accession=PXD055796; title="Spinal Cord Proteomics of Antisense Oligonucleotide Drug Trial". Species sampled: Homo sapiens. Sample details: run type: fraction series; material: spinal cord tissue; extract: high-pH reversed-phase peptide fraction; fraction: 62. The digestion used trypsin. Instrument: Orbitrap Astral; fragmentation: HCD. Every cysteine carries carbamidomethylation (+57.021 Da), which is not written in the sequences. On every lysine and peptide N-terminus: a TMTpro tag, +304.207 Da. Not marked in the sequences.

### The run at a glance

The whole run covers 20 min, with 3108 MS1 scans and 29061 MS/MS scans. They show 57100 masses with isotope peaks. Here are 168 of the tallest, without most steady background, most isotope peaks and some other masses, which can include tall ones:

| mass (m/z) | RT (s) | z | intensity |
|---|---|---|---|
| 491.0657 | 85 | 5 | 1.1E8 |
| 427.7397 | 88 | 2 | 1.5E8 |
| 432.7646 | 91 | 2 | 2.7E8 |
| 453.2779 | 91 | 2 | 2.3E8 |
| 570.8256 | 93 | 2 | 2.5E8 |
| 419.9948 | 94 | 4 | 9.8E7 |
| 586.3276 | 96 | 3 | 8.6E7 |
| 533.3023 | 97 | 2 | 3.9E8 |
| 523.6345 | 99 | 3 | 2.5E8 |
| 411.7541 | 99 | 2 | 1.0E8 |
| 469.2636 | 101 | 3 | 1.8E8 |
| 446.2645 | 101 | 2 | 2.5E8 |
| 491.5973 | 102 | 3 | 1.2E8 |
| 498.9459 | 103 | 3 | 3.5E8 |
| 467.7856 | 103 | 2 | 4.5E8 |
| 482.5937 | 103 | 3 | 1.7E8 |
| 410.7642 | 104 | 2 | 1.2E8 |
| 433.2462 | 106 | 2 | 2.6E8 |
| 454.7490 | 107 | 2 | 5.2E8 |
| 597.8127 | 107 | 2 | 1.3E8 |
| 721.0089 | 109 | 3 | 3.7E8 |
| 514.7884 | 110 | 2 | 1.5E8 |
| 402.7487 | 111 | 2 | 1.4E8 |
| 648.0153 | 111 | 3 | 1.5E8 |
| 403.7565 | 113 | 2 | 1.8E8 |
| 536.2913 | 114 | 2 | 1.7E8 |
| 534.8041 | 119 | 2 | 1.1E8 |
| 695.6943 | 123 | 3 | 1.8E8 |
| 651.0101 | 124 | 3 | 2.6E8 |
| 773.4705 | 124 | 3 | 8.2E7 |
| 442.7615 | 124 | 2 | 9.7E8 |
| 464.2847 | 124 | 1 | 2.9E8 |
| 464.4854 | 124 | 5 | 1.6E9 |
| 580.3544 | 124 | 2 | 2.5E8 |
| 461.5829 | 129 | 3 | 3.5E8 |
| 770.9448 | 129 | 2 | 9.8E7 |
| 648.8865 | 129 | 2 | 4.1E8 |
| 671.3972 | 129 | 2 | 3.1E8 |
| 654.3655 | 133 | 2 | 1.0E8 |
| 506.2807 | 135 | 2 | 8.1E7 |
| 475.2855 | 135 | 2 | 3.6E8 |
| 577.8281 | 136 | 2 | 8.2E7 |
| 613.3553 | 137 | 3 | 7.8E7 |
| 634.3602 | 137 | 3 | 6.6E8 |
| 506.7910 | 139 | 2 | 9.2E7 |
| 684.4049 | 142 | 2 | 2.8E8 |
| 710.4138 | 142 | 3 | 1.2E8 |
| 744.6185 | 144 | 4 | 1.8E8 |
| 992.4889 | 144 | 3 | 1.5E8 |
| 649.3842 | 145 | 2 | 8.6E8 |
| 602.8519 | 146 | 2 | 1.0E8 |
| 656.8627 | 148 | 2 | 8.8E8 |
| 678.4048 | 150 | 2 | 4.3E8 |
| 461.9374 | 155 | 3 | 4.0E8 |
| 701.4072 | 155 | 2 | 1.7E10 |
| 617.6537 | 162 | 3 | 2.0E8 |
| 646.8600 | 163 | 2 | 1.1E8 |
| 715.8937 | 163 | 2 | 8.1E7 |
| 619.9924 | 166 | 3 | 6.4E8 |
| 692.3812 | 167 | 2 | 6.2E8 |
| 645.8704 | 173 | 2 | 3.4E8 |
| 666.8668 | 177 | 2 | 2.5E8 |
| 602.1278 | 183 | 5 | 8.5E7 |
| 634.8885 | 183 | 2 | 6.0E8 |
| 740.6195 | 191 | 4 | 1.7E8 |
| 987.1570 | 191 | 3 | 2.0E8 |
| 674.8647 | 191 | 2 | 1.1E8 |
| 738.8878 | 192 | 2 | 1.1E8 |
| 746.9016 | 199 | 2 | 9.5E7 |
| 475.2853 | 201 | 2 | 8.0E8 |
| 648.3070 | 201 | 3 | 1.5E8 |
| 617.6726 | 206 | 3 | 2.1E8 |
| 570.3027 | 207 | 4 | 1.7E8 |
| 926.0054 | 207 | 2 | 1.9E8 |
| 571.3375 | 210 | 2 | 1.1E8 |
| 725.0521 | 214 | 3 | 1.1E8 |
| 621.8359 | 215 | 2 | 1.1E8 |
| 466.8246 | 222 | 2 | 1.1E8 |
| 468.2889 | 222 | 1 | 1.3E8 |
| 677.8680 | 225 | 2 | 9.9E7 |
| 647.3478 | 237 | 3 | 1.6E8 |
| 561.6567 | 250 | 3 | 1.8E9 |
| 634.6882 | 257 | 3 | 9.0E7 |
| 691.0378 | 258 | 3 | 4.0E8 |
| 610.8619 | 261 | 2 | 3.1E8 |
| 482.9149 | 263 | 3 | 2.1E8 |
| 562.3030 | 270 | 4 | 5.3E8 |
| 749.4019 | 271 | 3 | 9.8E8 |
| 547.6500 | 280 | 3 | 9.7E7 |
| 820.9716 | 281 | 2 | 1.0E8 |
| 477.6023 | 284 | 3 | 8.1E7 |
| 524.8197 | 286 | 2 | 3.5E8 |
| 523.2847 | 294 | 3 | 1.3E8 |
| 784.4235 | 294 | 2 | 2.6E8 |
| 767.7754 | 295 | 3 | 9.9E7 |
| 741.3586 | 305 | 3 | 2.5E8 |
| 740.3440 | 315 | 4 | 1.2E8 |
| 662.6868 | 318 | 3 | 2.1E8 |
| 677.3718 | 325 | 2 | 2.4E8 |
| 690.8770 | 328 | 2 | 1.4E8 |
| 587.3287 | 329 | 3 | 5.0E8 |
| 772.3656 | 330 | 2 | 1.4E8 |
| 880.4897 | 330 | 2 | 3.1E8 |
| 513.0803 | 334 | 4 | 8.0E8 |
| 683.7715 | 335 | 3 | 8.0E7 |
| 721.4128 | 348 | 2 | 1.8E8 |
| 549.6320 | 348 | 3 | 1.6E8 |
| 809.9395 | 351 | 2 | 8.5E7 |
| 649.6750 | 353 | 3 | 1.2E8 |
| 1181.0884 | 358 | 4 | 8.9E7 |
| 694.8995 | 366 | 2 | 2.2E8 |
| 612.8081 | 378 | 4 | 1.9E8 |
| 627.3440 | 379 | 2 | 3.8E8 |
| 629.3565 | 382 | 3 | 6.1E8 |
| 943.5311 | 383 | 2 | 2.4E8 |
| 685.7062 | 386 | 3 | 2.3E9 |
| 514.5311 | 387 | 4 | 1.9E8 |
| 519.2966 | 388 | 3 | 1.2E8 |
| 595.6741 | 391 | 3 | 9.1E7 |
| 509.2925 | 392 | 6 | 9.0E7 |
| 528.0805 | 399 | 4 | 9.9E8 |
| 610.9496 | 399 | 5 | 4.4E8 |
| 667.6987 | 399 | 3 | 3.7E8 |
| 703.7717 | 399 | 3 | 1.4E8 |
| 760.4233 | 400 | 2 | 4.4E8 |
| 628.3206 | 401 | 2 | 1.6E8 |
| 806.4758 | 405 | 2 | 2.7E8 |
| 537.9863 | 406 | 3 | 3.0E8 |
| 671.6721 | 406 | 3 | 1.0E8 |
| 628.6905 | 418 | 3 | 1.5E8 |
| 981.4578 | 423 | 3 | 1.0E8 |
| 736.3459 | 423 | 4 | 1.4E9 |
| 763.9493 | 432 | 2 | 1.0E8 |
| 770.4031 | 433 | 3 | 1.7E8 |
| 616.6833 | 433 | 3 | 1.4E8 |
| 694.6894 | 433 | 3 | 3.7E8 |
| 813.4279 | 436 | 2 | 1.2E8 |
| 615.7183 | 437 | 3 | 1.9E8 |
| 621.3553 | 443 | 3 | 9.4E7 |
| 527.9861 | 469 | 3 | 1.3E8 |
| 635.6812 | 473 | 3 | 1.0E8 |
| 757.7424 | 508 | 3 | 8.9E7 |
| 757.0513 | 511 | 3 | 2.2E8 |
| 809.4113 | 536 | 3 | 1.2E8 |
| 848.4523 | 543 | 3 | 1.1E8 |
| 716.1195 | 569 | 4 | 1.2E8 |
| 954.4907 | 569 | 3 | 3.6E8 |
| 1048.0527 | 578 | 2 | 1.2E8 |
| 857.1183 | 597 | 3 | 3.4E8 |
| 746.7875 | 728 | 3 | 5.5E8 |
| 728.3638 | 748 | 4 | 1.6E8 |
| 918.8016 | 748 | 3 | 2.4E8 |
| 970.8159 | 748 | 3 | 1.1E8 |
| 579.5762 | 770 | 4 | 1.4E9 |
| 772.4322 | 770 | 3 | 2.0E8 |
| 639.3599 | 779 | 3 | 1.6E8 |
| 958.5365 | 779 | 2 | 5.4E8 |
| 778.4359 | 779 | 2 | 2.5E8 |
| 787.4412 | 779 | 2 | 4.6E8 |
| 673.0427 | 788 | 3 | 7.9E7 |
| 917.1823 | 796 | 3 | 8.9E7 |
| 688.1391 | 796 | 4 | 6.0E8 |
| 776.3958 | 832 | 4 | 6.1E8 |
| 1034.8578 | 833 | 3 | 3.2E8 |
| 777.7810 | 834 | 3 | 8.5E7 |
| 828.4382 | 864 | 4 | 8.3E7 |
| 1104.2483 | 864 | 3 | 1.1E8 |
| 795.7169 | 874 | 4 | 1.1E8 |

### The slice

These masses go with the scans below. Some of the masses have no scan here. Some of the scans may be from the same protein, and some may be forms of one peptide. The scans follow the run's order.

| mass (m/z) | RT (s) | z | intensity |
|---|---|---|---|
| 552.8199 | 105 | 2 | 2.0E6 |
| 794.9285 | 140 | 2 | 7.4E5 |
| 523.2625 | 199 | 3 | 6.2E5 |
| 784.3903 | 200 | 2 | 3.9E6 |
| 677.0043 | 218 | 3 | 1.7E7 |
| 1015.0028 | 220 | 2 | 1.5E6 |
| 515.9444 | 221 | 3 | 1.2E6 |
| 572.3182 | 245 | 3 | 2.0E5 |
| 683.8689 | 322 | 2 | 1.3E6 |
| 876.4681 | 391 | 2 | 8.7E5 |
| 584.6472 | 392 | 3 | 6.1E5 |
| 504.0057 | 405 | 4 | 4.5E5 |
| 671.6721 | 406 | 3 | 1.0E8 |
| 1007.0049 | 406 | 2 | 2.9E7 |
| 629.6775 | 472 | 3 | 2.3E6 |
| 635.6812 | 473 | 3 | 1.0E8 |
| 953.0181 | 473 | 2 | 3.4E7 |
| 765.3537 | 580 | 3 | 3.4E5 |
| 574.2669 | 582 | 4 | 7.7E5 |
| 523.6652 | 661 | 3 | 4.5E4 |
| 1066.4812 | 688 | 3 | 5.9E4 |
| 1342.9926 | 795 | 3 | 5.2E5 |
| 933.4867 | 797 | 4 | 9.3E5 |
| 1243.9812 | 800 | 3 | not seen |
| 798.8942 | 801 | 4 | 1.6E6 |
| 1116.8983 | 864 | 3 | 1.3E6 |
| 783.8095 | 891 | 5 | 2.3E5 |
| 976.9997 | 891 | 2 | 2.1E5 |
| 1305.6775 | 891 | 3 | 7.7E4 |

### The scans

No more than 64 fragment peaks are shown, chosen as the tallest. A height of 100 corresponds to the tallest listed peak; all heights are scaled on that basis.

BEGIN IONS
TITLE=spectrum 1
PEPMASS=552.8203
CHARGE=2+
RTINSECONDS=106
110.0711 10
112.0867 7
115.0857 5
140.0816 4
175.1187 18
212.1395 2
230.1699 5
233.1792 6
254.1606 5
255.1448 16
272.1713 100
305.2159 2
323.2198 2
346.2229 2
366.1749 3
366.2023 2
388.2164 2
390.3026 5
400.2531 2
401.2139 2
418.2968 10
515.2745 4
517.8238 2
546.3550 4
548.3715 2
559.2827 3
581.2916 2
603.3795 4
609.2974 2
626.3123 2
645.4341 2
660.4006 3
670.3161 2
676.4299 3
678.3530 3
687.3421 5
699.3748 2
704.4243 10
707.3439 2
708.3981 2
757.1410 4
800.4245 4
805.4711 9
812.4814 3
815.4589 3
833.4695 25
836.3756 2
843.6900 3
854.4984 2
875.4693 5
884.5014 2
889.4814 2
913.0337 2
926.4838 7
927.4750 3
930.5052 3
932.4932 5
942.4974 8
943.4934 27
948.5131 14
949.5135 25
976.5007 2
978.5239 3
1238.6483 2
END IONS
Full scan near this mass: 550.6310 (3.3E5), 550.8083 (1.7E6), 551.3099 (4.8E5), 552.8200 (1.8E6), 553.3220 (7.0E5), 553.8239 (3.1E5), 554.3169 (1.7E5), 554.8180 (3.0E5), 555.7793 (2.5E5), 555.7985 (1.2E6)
Fragment annotation: 175.1187 y1, 272.1713 y2, 401.2139 y3, 559.2827 y5, 687.3421 y6, 418.2968 b1, 546.3550 b2, 603.3795 b3, 704.4243 b4, 833.4695 b5, 254.1606 y2-H2O, 255.1448 y2-NH3, 670.3161 y6-NH3, 815.4589 b5-H2O, 390.3026 a1, 676.4299 a4, 805.4711 a5, 112.0867 immonium R-NH3, 305.2159 whole tag
Match: LQGTEPR
Confidence: firm

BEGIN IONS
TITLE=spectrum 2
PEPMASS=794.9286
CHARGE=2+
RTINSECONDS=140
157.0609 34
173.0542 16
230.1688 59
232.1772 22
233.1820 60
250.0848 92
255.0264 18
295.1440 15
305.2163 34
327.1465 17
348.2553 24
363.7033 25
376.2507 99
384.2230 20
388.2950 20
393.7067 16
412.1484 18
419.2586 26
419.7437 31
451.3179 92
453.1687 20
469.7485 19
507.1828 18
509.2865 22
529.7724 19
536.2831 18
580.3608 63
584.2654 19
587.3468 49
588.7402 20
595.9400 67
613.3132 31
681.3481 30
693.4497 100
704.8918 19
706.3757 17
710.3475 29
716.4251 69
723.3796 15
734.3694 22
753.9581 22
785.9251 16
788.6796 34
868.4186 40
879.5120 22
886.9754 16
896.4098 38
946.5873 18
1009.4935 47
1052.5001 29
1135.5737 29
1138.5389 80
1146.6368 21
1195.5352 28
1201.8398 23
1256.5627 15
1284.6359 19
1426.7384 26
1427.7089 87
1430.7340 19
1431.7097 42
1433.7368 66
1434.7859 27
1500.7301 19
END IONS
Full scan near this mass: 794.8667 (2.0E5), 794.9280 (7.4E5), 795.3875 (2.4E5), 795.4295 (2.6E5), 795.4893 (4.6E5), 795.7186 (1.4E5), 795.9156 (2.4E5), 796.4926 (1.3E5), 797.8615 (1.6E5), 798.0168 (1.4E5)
Fragment annotation: 451.3179 y1, 580.3608 y2, 693.4497 y3, 879.5120 y5, 376.2507 b1, 536.2831 b2, 710.3475 b4, 896.4098 b6, 1009.4935 b7, 1138.5389 b8, 348.2553 a1, 868.4186 a6, 785.9251 parent-H2O++, 305.2163 whole tag
Match: ACSSGELEK
Confidence: firm

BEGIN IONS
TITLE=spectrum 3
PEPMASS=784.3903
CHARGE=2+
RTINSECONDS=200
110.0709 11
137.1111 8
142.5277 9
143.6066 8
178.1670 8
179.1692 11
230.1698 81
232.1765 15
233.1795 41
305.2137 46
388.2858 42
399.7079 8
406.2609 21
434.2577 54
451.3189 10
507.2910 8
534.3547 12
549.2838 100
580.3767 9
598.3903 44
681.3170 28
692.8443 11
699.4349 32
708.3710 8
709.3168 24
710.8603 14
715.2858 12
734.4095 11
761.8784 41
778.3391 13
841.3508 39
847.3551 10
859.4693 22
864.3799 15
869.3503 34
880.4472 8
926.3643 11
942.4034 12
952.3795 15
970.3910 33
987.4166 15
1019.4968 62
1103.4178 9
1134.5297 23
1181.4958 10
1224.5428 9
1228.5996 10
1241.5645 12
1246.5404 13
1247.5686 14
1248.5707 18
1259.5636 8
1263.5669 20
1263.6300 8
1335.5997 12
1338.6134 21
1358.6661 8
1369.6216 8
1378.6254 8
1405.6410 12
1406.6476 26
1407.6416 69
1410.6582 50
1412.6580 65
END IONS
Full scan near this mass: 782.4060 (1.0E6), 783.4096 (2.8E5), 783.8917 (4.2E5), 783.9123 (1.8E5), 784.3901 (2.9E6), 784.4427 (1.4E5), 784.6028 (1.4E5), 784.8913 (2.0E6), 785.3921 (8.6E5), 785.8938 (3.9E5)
Fragment annotation: 598.3903 y2, 699.4349 y3, 859.4693 y4, 1019.4968 y5, 1134.5297 y6, 434.2577 b1, 549.2838 b2, 709.3168 b3, 869.3503 b4, 970.3910 b5, 580.3767 y2-H2O, 952.3795 b5-H2O, 692.8443 b6-H2O++, 406.2609 a1, 681.3170 a3, 841.3508 a4, 942.4034 a5, 305.2137 whole tag
Match: EDCCTKF
Confidence: firm

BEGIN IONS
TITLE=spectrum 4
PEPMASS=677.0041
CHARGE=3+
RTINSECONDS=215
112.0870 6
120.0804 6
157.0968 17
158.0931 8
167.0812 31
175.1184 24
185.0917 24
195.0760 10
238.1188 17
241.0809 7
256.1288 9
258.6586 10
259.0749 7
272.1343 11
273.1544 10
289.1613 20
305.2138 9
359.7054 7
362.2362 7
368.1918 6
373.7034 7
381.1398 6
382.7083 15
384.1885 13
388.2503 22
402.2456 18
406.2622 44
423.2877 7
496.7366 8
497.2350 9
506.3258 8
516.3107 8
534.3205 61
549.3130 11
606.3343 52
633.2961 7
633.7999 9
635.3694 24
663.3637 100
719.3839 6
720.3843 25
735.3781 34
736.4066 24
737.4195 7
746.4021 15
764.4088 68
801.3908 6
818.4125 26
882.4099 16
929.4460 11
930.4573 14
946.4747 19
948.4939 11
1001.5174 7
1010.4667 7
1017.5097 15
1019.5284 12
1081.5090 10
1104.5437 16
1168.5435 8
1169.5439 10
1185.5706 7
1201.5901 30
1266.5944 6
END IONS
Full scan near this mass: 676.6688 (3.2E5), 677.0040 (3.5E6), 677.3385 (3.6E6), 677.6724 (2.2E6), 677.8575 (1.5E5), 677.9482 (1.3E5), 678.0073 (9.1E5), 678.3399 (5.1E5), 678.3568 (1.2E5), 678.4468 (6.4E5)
Fragment annotation: 175.1184 y1, 289.1613 y2, 402.2456 y3, 549.3130 y4, 606.3343 y5, 735.3781 y6, 368.1918 y6++, 882.4099 y7, 1010.4667 y8, 1081.5090 y9, 1168.5435 y10, 633.2961 y11++, 406.2622 b1, 534.3205 b2, 663.3637 b3, 764.4088 b4, 948.4939 b6, 1019.5284 b7, 158.0931 y1-NH3, 272.1343 y2-NH3, 818.4125 y7-CH4SO, 946.4747 y8-CH4SO, 496.7366 y8-H2O++, 1017.5097 y9-CH4SO, 1104.5437 y10-CH4SO, 1201.5901 y11-CH4SO, 516.3107 b2-H2O, 746.4021 b4-H2O, 1001.5174 b7-H2O, 506.3258 a2, 635.3694 a3, 157.0968 PS-CO internal, 167.0812 PS-H2O internal, 185.0917 PS internal, 238.1188 PSA-H2O internal, 256.1288 PSA internal, 384.1885 PSAQ internal, 112.0870 immonium R-NH3, 120.0804 immonium F, 305.2138 whole tag, 497.2350 y8-H2O++ M+1, 633.7999 y11++ M+1, 1169.5439 y10 M+1
Match: TQETPSAQM(+15.99)EGFLNR
Confidence: firm

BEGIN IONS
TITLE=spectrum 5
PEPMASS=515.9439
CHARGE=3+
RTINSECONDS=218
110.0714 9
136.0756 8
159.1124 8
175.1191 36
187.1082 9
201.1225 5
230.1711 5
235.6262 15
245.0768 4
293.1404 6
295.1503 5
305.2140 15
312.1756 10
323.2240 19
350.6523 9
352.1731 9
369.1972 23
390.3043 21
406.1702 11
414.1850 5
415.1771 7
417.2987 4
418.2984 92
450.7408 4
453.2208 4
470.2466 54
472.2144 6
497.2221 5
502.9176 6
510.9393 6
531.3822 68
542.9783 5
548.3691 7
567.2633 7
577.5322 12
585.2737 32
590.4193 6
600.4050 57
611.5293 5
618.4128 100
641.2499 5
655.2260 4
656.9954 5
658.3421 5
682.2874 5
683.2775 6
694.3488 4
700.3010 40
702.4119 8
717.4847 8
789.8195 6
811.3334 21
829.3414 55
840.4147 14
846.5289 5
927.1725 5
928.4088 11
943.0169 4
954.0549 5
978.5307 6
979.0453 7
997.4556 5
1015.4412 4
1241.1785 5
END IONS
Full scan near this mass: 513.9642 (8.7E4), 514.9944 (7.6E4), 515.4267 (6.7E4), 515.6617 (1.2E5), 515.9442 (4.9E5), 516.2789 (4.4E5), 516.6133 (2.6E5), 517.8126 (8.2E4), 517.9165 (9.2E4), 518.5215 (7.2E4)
Fragment annotation: 175.1191 y1, 312.1756 y2, 369.1972 y3, 470.2466 y4, 235.6262 y4++, 585.2737 y5, 293.1404 y5++, 700.3010 y6, 350.6523 y6++, 829.3414 y7, 415.1771 y7++, 928.4088 y8, 1015.4412 y9, 418.2984 b1, 531.3822 b2, 618.4128 b3, 717.4847 b4, 846.5289 b5, 295.1503 y2-NH3, 352.1731 y3-NH3, 453.2208 y4-NH3, 567.2633 y5-H2O, 682.2874 y6-H2O, 683.2775 y6-NH3, 811.3334 y7-H2O, 406.1702 y7-H2O++, 600.4050 b3-H2O, 390.3043 a1, 590.4193 a3, 159.1124 SV-CO internal, 187.1082 SV internal, 201.1225 LS internal, 245.0768 ED internal, 110.0714 immonium H, 305.2140 whole tag
Match: ILSVEDDTGHR
Confidence: firm

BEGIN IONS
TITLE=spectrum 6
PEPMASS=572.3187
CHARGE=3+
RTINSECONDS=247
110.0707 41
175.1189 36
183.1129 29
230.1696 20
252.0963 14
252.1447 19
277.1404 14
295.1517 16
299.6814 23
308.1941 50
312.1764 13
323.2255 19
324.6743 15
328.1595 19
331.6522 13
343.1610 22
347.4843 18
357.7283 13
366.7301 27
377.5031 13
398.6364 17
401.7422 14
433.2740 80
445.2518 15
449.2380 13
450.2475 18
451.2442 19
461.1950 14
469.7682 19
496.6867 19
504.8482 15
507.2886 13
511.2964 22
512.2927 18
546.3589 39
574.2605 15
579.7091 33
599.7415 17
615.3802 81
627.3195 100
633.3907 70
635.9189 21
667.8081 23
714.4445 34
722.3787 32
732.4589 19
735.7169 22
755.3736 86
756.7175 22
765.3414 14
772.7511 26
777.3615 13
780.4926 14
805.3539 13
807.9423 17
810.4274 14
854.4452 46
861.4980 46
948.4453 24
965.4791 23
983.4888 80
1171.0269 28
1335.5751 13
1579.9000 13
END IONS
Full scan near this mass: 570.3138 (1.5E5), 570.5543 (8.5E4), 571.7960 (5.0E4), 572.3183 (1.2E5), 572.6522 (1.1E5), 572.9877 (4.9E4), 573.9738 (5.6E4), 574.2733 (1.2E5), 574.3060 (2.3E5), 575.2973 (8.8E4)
Fragment annotation: 175.1189 y1, 312.1764 y2, 512.2927 y4, 627.3195 y5, 755.3736 y6, 854.4452 y7, 983.4888 y8, 433.2740 b1, 546.3589 b2, 633.3907 b3, 732.4589 b4, 861.4980 b5, 295.1517 y2-NH3, 965.4791 y8-H2O, 615.3802 b3-H2O, 714.4445 b4-H2O, 343.1610 VQD internal, 110.0707 immonium H
Match: QLSVEVQDSIHR
Confidence: firm

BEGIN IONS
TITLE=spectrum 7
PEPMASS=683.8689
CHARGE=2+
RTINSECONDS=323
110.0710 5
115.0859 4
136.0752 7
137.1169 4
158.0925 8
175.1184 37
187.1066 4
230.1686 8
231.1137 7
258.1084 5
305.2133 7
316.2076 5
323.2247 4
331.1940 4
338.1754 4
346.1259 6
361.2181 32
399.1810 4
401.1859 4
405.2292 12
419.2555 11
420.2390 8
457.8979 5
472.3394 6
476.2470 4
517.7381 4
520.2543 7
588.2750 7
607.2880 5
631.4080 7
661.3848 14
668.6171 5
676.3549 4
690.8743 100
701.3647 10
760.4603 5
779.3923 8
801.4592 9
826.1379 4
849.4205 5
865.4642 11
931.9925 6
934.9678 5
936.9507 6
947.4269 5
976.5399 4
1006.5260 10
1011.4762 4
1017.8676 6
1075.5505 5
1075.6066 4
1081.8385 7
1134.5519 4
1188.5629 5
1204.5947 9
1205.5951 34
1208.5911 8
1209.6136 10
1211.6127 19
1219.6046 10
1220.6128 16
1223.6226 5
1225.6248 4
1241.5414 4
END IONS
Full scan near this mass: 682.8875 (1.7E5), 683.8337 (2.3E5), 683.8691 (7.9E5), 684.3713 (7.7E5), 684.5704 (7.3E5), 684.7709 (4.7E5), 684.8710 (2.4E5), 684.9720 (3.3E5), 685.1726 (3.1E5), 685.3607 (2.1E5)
Fragment annotation: 175.1184 y1, 361.2181 y3, 476.2470 y4, 607.2880 y5, 419.2555 b1, 661.3848 b3, 760.4603 b4, 1006.5260 b6, 158.0925 y1-NH3, 1075.5505 b7-H2O, 305.2133 whole tag
Match: NLEVMDSVR
Confidence: firm
Further peaks fit a co-eluting peptide: DMDLYSYR (2+, m/z 683.84): 588.2750 y4, 701.3647 y5, 779.3923 b4, 947.4269 y7

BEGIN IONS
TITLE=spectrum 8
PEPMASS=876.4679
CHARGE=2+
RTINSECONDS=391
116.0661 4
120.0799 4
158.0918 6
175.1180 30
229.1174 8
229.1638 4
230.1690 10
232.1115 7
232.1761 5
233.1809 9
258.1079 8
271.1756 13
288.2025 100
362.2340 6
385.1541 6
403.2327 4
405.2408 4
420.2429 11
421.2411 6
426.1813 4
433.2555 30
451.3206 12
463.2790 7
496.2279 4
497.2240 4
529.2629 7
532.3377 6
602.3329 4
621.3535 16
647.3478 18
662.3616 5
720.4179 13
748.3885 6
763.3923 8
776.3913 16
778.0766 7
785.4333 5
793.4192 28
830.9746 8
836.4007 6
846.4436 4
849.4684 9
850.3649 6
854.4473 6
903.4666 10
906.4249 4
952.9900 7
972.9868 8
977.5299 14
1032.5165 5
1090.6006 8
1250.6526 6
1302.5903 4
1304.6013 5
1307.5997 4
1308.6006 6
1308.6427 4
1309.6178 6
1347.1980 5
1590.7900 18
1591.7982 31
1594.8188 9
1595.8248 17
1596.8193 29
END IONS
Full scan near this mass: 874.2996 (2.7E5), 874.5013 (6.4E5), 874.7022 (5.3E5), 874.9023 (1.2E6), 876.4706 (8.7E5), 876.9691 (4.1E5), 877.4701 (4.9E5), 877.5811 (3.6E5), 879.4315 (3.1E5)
Fragment annotation: 175.1180 y1, 288.2025 y2, 403.2327 y3, 903.4666 y7, 1032.5165 y8, 362.2340 b1, 463.2790 b2, 621.3535 b4, 720.4179 b5, 849.4684 b6, 977.5299 b7, 1090.6006 b8, 1250.6526 b9, 158.0918 y1-NH3, 271.1756 y2-NH3
Match: GTTGVEQICVDIR
Confidence: firm

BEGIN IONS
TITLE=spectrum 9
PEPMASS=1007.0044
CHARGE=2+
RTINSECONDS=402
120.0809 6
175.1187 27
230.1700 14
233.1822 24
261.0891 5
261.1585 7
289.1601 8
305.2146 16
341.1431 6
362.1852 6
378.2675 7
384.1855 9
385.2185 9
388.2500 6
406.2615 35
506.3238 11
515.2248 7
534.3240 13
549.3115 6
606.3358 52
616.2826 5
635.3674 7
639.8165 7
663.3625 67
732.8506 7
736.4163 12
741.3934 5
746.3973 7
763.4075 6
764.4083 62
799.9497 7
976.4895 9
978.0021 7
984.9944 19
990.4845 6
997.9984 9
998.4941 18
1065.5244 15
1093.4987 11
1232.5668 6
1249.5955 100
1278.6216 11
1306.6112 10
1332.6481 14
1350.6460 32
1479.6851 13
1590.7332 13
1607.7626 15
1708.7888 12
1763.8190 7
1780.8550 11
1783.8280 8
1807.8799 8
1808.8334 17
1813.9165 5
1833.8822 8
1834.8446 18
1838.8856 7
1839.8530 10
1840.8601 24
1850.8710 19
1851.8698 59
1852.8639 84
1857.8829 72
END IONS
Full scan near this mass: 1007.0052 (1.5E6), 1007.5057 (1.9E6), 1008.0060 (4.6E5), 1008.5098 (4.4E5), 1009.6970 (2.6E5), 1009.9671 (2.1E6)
Against scan 4, the neutral mass is about 16.00 Da lighter. Recurring here: that scan's b1, b2, b3, b4, y1, y2, y4 and y5. Shifted by that mass: that scan's y9 to 1065.5244.
Fragment annotation: 175.1187 y1, 289.1601 y2, 549.3115 y4, 606.3358 y5, 1065.5244 y9, 1249.5955 y11, 1350.6460 y12, 1479.6851 y13, 1607.7626 y14, 406.2615 b1, 534.3240 b2, 663.3625 b3, 764.4083 b4, 1278.6216 b9, 1838.8856 b14, 385.2185 y3-NH3, 1232.5668 y11-NH3, 1332.6481 y12-H2O, 1590.7332 y14-NH3, 746.3973 b4-H2O, 378.2675 a1, 506.3238 a2, 635.3674 a3, 736.4163 a4, 997.9984 parent-H2O++, 998.4941 parent-NH3++, 261.0891 ME internal, 261.1585 FL internal, 384.1855 PSAQ internal, 515.2248 PSAQM internal, 120.0809 immonium F, 305.2146 whole tag
Match: TQETPSAQMEGFLNR
Confidence: firm

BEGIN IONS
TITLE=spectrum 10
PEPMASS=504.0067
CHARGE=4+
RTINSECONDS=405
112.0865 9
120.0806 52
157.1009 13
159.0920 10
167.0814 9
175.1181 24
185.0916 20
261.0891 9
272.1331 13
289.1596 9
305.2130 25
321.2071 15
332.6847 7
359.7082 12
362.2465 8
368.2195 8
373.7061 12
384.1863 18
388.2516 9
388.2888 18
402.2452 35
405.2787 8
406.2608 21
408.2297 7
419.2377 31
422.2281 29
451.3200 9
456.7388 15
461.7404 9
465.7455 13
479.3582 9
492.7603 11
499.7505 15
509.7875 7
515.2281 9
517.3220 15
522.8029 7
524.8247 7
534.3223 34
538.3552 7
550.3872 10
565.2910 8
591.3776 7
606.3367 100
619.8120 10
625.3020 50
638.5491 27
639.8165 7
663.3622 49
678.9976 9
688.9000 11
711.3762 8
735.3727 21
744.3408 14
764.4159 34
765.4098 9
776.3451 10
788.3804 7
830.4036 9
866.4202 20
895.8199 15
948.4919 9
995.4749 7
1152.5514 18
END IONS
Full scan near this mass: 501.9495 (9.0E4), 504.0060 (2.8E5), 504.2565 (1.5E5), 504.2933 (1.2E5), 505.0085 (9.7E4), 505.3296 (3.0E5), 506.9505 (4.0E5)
The same neutral mass as scan 9, at another charge and at about the same time. Shared peaks include scan 9's b1, b2, b3, b4, y1, y2 and y5.
Fragment annotation: 175.1181 y1, 289.1596 y2, 402.2452 y3, 606.3367 y5, 735.3727 y6, 866.4202 y7, 1152.5514 y10, 625.3020 y11++, 406.2608 b1, 534.3223 b2, 663.3622 b3, 764.4159 b4, 948.4919 b6, 272.1331 y2-NH3, 499.7505 parent-NH3++++, 167.0814 PS-H2O internal, 185.0916 PS internal, 261.0891 ME internal, 384.1863 PSAQ internal, 515.2281 PSAQM internal, 112.0865 immonium R-NH3, 120.0806 immonium F, 305.2130 whole tag
Match: TQETPSAQMEGFLNR
Confidence: firm

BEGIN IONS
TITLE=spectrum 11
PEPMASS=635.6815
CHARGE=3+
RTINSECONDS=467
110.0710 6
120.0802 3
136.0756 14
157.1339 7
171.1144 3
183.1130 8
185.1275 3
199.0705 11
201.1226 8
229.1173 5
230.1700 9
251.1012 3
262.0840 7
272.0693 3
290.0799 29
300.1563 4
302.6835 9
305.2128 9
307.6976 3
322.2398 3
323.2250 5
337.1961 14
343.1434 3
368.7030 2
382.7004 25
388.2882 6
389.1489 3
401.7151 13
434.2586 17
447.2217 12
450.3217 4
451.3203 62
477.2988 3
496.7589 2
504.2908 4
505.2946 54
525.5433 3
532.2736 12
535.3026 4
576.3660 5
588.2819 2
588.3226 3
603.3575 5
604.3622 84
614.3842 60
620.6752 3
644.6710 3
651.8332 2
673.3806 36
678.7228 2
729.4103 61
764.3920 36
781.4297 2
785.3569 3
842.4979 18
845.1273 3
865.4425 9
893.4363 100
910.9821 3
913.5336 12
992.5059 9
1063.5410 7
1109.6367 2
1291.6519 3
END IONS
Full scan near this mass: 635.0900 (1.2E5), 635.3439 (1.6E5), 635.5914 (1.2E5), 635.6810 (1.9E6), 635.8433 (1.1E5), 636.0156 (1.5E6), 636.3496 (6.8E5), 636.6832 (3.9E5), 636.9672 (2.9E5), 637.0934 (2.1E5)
Fragment annotation: 451.3203 y1, 614.3842 y2, 307.6976 y2++, 729.4103 y3, 842.4979 y4, 913.5336 y5, 434.2586 b1, 505.2946 b2, 604.3622 b3, 764.3920 b4, 893.4363 b5, 992.5059 b6, 1063.5410 b7, 1291.6519 b9, 477.2988 a2, 576.3660 a3, 865.4425 a5, 157.1339 AL-CO internal, 171.1144 AV internal, 185.1275 AL internal, 201.1226 EV-CO internal, 229.1173 EV internal, 262.0840 CE-CO internal, 272.0693 CE-H2O internal, 290.0799 CE internal, 300.1563 EVA internal, 389.1489 VCE internal, 136.0756 immonium Y, 305.2128 whole tag
Match: EAVCEVALDYK
Confidence: firm

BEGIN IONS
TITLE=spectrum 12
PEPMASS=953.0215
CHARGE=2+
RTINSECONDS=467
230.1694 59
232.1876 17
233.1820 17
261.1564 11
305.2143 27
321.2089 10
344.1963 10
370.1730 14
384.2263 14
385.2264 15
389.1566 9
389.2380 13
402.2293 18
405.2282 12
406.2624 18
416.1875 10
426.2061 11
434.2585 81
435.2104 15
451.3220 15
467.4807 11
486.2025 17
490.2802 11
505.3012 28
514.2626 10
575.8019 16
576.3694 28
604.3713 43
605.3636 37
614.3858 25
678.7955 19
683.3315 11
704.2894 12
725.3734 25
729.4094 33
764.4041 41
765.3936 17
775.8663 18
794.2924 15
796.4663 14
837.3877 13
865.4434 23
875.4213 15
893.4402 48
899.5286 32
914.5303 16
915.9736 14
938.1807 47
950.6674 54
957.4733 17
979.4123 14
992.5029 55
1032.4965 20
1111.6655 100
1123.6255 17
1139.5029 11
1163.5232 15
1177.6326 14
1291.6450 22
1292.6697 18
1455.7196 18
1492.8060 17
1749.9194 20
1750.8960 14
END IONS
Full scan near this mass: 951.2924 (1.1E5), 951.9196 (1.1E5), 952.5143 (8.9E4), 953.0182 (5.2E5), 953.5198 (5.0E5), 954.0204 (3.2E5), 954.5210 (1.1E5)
Same neutral mass as scan 11, in a different charge state and at about the same time. Shared peaks include scan 11's b3, b4, b5, b6, b9, y1, y2 and y3.
Fragment annotation: 451.3220 y1, 614.3858 y2, 729.4094 y3, 434.2585 b1, 505.3012 b2, 604.3713 b3, 764.4041 b4, 893.4402 b5, 992.5029 b6, 1291.6450 b9, 1123.6255 y7-H2O, 875.4213 b5-H2O, 406.2624 a1, 576.3694 a3, 865.4434 a5, 305.2143 whole tag
Match: EAVCEVALDYK
Confidence: firm

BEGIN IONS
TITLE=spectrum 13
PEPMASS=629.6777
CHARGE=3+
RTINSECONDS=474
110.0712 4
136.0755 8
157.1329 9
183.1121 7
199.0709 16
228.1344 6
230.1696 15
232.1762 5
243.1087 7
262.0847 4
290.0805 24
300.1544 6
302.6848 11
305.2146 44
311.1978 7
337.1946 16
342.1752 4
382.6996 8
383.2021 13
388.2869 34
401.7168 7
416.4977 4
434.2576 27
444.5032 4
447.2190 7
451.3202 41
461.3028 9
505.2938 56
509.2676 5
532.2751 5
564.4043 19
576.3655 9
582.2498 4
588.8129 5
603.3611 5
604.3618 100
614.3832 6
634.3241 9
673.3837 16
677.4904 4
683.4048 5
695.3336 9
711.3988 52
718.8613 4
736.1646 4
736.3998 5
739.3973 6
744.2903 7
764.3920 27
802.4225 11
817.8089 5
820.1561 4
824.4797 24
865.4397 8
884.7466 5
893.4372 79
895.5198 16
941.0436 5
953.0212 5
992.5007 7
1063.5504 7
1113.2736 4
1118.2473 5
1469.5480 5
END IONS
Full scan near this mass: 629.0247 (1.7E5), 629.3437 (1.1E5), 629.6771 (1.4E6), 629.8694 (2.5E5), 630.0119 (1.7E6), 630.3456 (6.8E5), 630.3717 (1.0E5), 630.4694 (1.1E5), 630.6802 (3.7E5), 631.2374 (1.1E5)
Compared with scan 11, this peptide measures about 18.01 Da lighter. Shared peaks include scan 11's b1, b2, b3, b4, b5, b6, y1 and y2. Shifted by that mass: that scan's y3 to 711.3988, y4 to 824.4797, y5 to 895.5198.
Fragment annotation: 451.3202 y1, 614.3832 y2, 711.3988 y3, 824.4797 y4, 895.5198 y5, 434.2576 b1, 505.2938 b2, 604.3618 b3, 764.3920 b4, 893.4372 b5, 992.5007 b6, 576.3655 a3, 736.3998 a4, 865.4397 a5, 262.0847 CE-CO internal, 290.0805 CE internal, 300.1544 EVA internal, 136.0755 immonium Y, 305.2146 whole tag
Match: EAVCEVALD(-18.01)YK
Confidence: good

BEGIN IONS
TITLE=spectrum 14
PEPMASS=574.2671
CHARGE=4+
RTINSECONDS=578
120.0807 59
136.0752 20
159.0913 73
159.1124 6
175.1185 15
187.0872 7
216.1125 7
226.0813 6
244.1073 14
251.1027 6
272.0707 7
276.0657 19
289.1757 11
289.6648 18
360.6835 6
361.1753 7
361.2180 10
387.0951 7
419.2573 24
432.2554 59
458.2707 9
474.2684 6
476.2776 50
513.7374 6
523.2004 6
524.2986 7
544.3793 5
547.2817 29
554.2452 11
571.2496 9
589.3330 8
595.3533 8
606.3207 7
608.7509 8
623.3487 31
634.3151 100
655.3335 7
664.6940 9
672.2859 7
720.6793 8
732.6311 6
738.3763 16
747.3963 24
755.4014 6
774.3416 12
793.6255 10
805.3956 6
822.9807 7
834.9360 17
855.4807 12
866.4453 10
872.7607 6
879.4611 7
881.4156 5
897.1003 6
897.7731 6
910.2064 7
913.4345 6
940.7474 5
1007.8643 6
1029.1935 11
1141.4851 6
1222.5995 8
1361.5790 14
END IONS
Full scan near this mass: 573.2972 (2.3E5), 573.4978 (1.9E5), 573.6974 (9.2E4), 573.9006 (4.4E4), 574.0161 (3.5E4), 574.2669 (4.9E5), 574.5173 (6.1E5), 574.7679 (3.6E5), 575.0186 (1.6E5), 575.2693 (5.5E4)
Fragment annotation: 175.1185 y1, 361.2180 y3, 432.2554 y4, 547.2817 y5, 634.3151 y6, 747.3963 y7, 419.2573 b1, 476.2776 b2, 623.3487 b3, 738.3763 b4, 1141.4851 b7, 1361.5790 b9, 458.2707 b2-H2O, 606.3207 b3-NH3, 595.3533 a3, 216.1125 GW-CO internal, 244.1073 GW internal, 276.0657 CD internal, 120.0807 immonium F, 136.0752 immonium Y, 159.0913 immonium W
Match: NGFDQCDYGWLSDASVR
Confidence: firm

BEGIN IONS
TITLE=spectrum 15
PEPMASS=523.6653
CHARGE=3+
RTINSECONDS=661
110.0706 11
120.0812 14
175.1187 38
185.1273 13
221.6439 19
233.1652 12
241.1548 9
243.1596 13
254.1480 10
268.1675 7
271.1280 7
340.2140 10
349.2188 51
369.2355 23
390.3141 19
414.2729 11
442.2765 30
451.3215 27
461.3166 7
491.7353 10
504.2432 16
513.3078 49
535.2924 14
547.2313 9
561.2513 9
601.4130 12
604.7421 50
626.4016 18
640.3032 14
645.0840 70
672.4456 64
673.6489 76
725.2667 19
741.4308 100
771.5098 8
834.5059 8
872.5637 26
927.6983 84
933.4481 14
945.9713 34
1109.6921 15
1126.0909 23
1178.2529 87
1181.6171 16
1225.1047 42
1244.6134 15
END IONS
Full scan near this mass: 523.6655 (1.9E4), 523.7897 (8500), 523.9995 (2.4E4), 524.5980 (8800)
Fragment annotation: 175.1187 y1, 601.4130 y5, 672.4456 y6, 771.5098 y7, 872.5637 y8, 442.2765 b1, 221.6439 b1++, 513.3078 b2, 626.4016 b3, 349.2188 b4++, 1109.6921 y11-H2O, 340.2140 b4-H2O++, 414.2729 a1, 110.0706 immonium H
Match: HAIATVASLLLR
Confidence: firm

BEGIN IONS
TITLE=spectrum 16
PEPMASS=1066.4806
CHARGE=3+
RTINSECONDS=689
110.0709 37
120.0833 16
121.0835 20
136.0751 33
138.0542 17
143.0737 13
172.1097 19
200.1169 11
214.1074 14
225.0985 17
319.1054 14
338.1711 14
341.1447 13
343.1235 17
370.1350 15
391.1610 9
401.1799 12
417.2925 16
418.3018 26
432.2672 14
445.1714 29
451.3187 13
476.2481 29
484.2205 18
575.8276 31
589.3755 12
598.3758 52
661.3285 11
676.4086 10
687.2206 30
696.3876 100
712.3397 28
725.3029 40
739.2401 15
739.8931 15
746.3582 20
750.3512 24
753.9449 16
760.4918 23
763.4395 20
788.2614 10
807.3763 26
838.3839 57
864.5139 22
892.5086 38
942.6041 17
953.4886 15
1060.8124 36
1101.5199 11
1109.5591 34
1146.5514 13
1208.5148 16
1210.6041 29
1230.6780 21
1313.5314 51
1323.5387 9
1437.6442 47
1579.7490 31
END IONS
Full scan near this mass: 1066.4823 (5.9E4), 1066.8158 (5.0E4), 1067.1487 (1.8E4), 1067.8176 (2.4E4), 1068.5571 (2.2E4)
Fragment annotation: 725.3029 y5, 838.3839 y6, 418.3018 b1, 696.3876 b3, 892.5086 b5, 1109.5591 b7, 1210.6041 b8, 401.1799 y3-NH3, 1208.5148 y9-H2O, 1323.5387 y10-NH3, 1579.7490 b12-H2O, 864.5139 a5, 1060.8124 parent-NH3+++, 319.1054 CGT internal, 341.1447 PNE internal, 391.1610 FEN internal, 120.0833 immonium F, 136.0751 immonium Y
Match: IYDPVCGTDGNTYPNECVLCFENR
Confidence: good

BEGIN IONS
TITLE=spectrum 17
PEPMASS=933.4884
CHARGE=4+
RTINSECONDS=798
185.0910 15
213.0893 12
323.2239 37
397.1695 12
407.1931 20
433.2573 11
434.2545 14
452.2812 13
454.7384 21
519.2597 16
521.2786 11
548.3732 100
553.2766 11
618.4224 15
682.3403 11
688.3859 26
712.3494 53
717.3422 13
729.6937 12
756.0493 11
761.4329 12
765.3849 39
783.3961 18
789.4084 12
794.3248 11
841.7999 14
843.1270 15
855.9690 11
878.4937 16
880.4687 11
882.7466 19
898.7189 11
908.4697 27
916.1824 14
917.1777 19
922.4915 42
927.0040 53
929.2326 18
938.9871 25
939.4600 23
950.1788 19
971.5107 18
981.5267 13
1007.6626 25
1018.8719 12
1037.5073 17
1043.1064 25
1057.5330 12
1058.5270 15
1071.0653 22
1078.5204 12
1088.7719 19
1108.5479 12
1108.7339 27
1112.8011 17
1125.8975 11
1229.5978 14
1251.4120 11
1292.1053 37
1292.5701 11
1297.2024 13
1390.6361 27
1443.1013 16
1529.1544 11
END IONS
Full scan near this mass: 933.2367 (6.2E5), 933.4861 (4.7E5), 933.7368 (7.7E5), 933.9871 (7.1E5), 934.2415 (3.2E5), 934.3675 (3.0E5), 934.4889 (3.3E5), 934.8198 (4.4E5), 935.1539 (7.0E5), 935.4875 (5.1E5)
Fragment annotation: 548.3732 y2, 878.4937 y13++, 927.0040 y14++, 434.2545 b1, 712.3494 b3, 908.4697 b5, 1037.5073 b6, 1108.5479 b7, 939.4600 b14++, 880.4687 a5, 407.1931 PPPD internal
Match: EYDPVEARQGQ(+0.98)DAIPPPDPGEQIFNLPK via the M+1 peak
Confidence: speculative
Could also be: EYDPVEARQ(+0.98)GQDAIPPPDPGEQIFNLPK via the M+1 peak (speculative); EYDPVEARQGQDAIPPPDPGEQIFNLPK via the M+2 peak (speculative); EYDPVEARQGQDAIPPPDPGEQIFN(+0.98)LPK via the M+1 peak (speculative)
The 1 Da shift has two readings: isotope or deamidation.

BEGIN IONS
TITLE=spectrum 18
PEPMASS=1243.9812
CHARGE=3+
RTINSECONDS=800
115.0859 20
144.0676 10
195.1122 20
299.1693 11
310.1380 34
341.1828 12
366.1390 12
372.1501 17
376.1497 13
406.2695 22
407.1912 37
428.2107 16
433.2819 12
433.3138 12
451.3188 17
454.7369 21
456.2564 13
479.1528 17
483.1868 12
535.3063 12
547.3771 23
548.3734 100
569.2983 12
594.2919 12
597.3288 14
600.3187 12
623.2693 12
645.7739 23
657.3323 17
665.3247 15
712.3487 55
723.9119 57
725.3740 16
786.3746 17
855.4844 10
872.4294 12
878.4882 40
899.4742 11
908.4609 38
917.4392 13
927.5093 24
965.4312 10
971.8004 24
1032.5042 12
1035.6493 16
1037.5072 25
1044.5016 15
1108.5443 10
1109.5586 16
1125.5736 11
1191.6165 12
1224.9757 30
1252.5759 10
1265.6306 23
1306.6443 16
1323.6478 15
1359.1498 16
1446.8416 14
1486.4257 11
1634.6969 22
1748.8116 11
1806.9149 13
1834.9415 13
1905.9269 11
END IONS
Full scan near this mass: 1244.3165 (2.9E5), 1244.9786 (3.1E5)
Fragment annotation: 451.3188 y1, 548.3734 y2, 1035.6493 y6, 1446.8416 y10, 723.9119 y10++, 878.4882 y13++, 597.3288 b2, 712.3487 b3, 908.4609 b5, 1037.5072 b6, 1108.5443 b7, 725.3740 b10++, 406.2695 a1, 310.1380 PPD internal, 376.1497 YDP internal, 407.1912 PPPD internal, 428.2107 GEQI internal, 456.2564 VEAR internal
Match: EYDPVEARQGQ(+0.98)DAIPPPDPGEQIFNLPK
Confidence: tentative
Could also be: EYDPVEARQGQDAIPPPDPGEQIFNLPK via the M+1 peak (speculative); EYDPVEARQ(+0.98)GQDAIPPPDPGEQIFNLPK (speculative)
The 1 Da shift has two readings: isotope or deamidation.

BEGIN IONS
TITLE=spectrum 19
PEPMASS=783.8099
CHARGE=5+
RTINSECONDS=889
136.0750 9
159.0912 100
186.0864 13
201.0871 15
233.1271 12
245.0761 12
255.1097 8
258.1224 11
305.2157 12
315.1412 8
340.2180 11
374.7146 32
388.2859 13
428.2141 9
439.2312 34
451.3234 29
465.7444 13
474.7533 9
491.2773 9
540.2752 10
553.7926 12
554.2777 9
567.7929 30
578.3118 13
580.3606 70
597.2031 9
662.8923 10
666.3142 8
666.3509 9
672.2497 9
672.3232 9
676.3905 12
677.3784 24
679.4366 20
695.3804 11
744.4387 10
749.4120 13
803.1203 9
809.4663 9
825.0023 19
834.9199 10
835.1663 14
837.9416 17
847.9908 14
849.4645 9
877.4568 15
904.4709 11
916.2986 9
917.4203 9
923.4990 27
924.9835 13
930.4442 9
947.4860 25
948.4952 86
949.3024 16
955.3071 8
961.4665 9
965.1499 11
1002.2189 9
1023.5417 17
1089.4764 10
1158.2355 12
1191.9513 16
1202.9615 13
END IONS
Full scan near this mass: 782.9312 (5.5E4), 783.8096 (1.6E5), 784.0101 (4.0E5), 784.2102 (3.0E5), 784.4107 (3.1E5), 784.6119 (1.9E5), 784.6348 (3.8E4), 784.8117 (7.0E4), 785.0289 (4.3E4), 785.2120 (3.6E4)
Fragment annotation: 451.3234 y1, 580.3606 y2, 679.4366 y3, 340.2180 y3++, 923.4990 y5, 491.2773 b2, 578.3118 b3, 677.3784 b4, 877.4568 b6, 948.4952 b7, 695.3804 y10-H2O++, 924.9835 y14-H2O++, 849.4645 a6, 186.0864 GQ internal, 201.0871 AE internal, 245.0761 DE internal, 258.1224 AW internal, 428.2141 LGQE internal, 136.0750 immonium Y, 159.0912 immonium W, 305.2157 whole tag
Match: DASVAEAWLLGQEPYLSSREIGQSVDEVEK via the M+1 peak
Confidence: tentative
Could also be: DASVAEAWLLGQEPYLSSREIGQ(+0.98)SVDEVEK (speculative); DASVAEAWLLGQ(+0.98)EPYLSSREIGQSVDEVEK (speculative)
The 1 Da shift has two readings: isotope or deamidation.

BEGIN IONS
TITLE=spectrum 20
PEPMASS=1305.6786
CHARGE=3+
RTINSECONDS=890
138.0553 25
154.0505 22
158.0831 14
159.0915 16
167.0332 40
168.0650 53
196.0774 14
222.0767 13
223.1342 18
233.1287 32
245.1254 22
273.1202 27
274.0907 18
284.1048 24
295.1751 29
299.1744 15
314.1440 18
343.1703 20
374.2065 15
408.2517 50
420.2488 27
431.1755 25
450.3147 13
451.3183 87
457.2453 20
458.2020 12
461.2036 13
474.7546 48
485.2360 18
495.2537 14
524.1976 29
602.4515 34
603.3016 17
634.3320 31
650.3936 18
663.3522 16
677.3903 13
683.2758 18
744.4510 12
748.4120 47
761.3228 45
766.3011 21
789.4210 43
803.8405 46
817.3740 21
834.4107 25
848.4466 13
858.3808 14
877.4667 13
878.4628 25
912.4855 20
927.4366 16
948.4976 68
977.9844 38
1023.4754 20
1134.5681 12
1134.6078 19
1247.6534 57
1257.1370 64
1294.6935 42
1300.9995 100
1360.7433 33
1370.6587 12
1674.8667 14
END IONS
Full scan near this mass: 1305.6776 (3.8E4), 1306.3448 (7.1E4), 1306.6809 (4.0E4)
Fragment annotation: 451.3183 y1, 1294.6935 y9, 420.2488 b1, 677.3903 b4, 748.4120 b5, 877.4667 b6, 948.4976 b7, 1134.5681 b8, 1247.6534 b9, 1360.7433 b10, 1674.8667 b13, 273.1202 GQS internal, 374.2065 PYL internal, 431.1755 SVDE internal, 458.2020 AEAW internal, 159.0915 immonium W, 878.4628 b6 M+1
Match: DASVAEAWLLGQEPYLSSREIGQSVDEVEK via the M+1 peak
Confidence: fair
Could also be: DASVAEAWLLGQ(+0.98)EPYLSSREIGQSVDEVEK (speculative)
The 1 Da shift has two readings: isotope or deamidation.

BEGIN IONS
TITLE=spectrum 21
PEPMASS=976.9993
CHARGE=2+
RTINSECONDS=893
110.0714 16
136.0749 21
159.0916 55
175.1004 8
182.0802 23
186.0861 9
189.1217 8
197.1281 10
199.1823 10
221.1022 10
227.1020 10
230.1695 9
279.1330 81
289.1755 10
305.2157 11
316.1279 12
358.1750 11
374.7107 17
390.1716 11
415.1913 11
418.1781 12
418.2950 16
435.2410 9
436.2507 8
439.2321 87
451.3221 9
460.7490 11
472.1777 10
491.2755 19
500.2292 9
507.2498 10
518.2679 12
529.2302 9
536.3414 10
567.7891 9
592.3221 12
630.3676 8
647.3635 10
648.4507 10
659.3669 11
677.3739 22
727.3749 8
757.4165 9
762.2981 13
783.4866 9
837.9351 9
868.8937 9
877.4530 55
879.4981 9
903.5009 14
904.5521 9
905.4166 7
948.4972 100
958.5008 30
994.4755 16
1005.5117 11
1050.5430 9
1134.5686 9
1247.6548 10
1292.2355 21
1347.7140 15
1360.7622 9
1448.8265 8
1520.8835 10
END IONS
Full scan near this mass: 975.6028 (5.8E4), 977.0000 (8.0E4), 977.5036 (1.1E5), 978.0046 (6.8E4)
Fragment annotation: 182.0802 y1, 279.1330 y2, 1005.5117 y8, 491.2755 b2, 677.3739 b4, 877.4530 b6, 948.4972 b7, 1134.5686 b8, 1247.6548 b9, 659.3669 b4-H2O, 186.0861 GQ internal, 227.1020 EP internal, 136.0749 immonium Y, 159.0916 immonium W, 305.2157 whole tag
Match: DASVAEAWLLGQEPY
Confidence: firm

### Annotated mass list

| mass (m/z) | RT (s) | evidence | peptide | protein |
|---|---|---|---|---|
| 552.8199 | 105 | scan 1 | LQGTEPR | KLC4 |
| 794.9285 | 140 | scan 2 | ACSSGELEK | WNT4 |
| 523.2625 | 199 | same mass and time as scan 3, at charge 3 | EDCCTKF | GPM6B |
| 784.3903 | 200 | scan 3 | EDCCTKF | GPM6B |
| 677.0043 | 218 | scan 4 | TQETPSAQM(+15.99)EGFLNR | SPTBN1 |
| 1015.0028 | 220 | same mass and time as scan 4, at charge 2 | TQETPSAQM(+15.99)EGFLNR | SPTBN1 |
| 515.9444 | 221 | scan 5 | ILSVEDDTGHR | GCN1 |
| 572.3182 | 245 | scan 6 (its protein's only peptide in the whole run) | QLSVEVQDSIHR | RIN3 (rests on one peptide) |
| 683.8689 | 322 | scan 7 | NLEVMDSVR | WNT4 |
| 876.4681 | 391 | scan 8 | GTTGVEQICVDIR | GPM6B |
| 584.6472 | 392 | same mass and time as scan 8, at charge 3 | GTTGVEQICVDIR | GPM6B |
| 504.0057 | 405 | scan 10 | TQETPSAQMEGFLNR | SPTBN1 |
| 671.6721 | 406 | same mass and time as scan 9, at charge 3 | TQETPSAQMEGFLNR | SPTBN1 |
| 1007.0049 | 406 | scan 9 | TQETPSAQMEGFLNR | SPTBN1 |
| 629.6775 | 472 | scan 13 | EAVCEVALD(-18.01)YK | SPTBN1 |
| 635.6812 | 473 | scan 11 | EAVCEVALDYK | SPTBN1 |
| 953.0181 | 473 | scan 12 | EAVCEVALDYK | SPTBN1 |
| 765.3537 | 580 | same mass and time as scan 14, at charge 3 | NGFDQCDYGWLSDASVR | VCAN |
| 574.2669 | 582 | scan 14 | NGFDQCDYGWLSDASVR | VCAN |
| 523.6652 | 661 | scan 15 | HAIATVASLLLR | TBC1D9B |
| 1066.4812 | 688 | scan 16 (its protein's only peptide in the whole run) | IYDPVCGTDGNTYPNECVLCFENR | SPINK1 (rests on one peptide) |
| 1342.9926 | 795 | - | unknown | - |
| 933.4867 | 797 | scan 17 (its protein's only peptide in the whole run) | EYDPVEARQGQ(+0.98)DAIPPPDPGEQIFNLPK via the M+1 peak (uncertain) | MAPRE2 (rests on one peptide) |
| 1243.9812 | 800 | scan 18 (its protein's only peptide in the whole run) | EYDPVEARQGQ(+0.98)DAIPPPDPGEQIFNLPK (uncertain) | MAPRE2 (rests on one peptide) |
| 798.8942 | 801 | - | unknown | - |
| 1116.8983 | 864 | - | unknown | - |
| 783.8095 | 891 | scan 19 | DASVAEAWLLGQEPYLSSREIGQSVDEVEK via the M+1 peak (uncertain) | SPTBN1 |
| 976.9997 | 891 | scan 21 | DASVAEAWLLGQEPY | SPTBN1 |
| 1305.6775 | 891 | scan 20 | DASVAEAWLLGQEPYLSSREIGQSVDEVEK via the M+1 peak (uncertain) | SPTBN1 |

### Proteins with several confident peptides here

- Scans 2 and 7: 2 peptides of Protein Wnt-4 (WNT4, P56705). These scans cover residues 60-68 and 127-135 of its 351 residues.
- Scans 3 and 8: 2 peptides of Neuronal membrane glycoprotein M6-b (GPM6B, Q13491). These scans cover residues 178-190 and 259-265 of its 265 residues.
- Scans 4, 9, 10, 11, 12, 13, 19, 20 and 21: 4 peptides of Spectrin beta chain, non-erythrocytic 1 (SPTBN1, Q01082). These scans cover residues 2025-2054, 2192-2206 and 2259-2269 of its 2364 residues.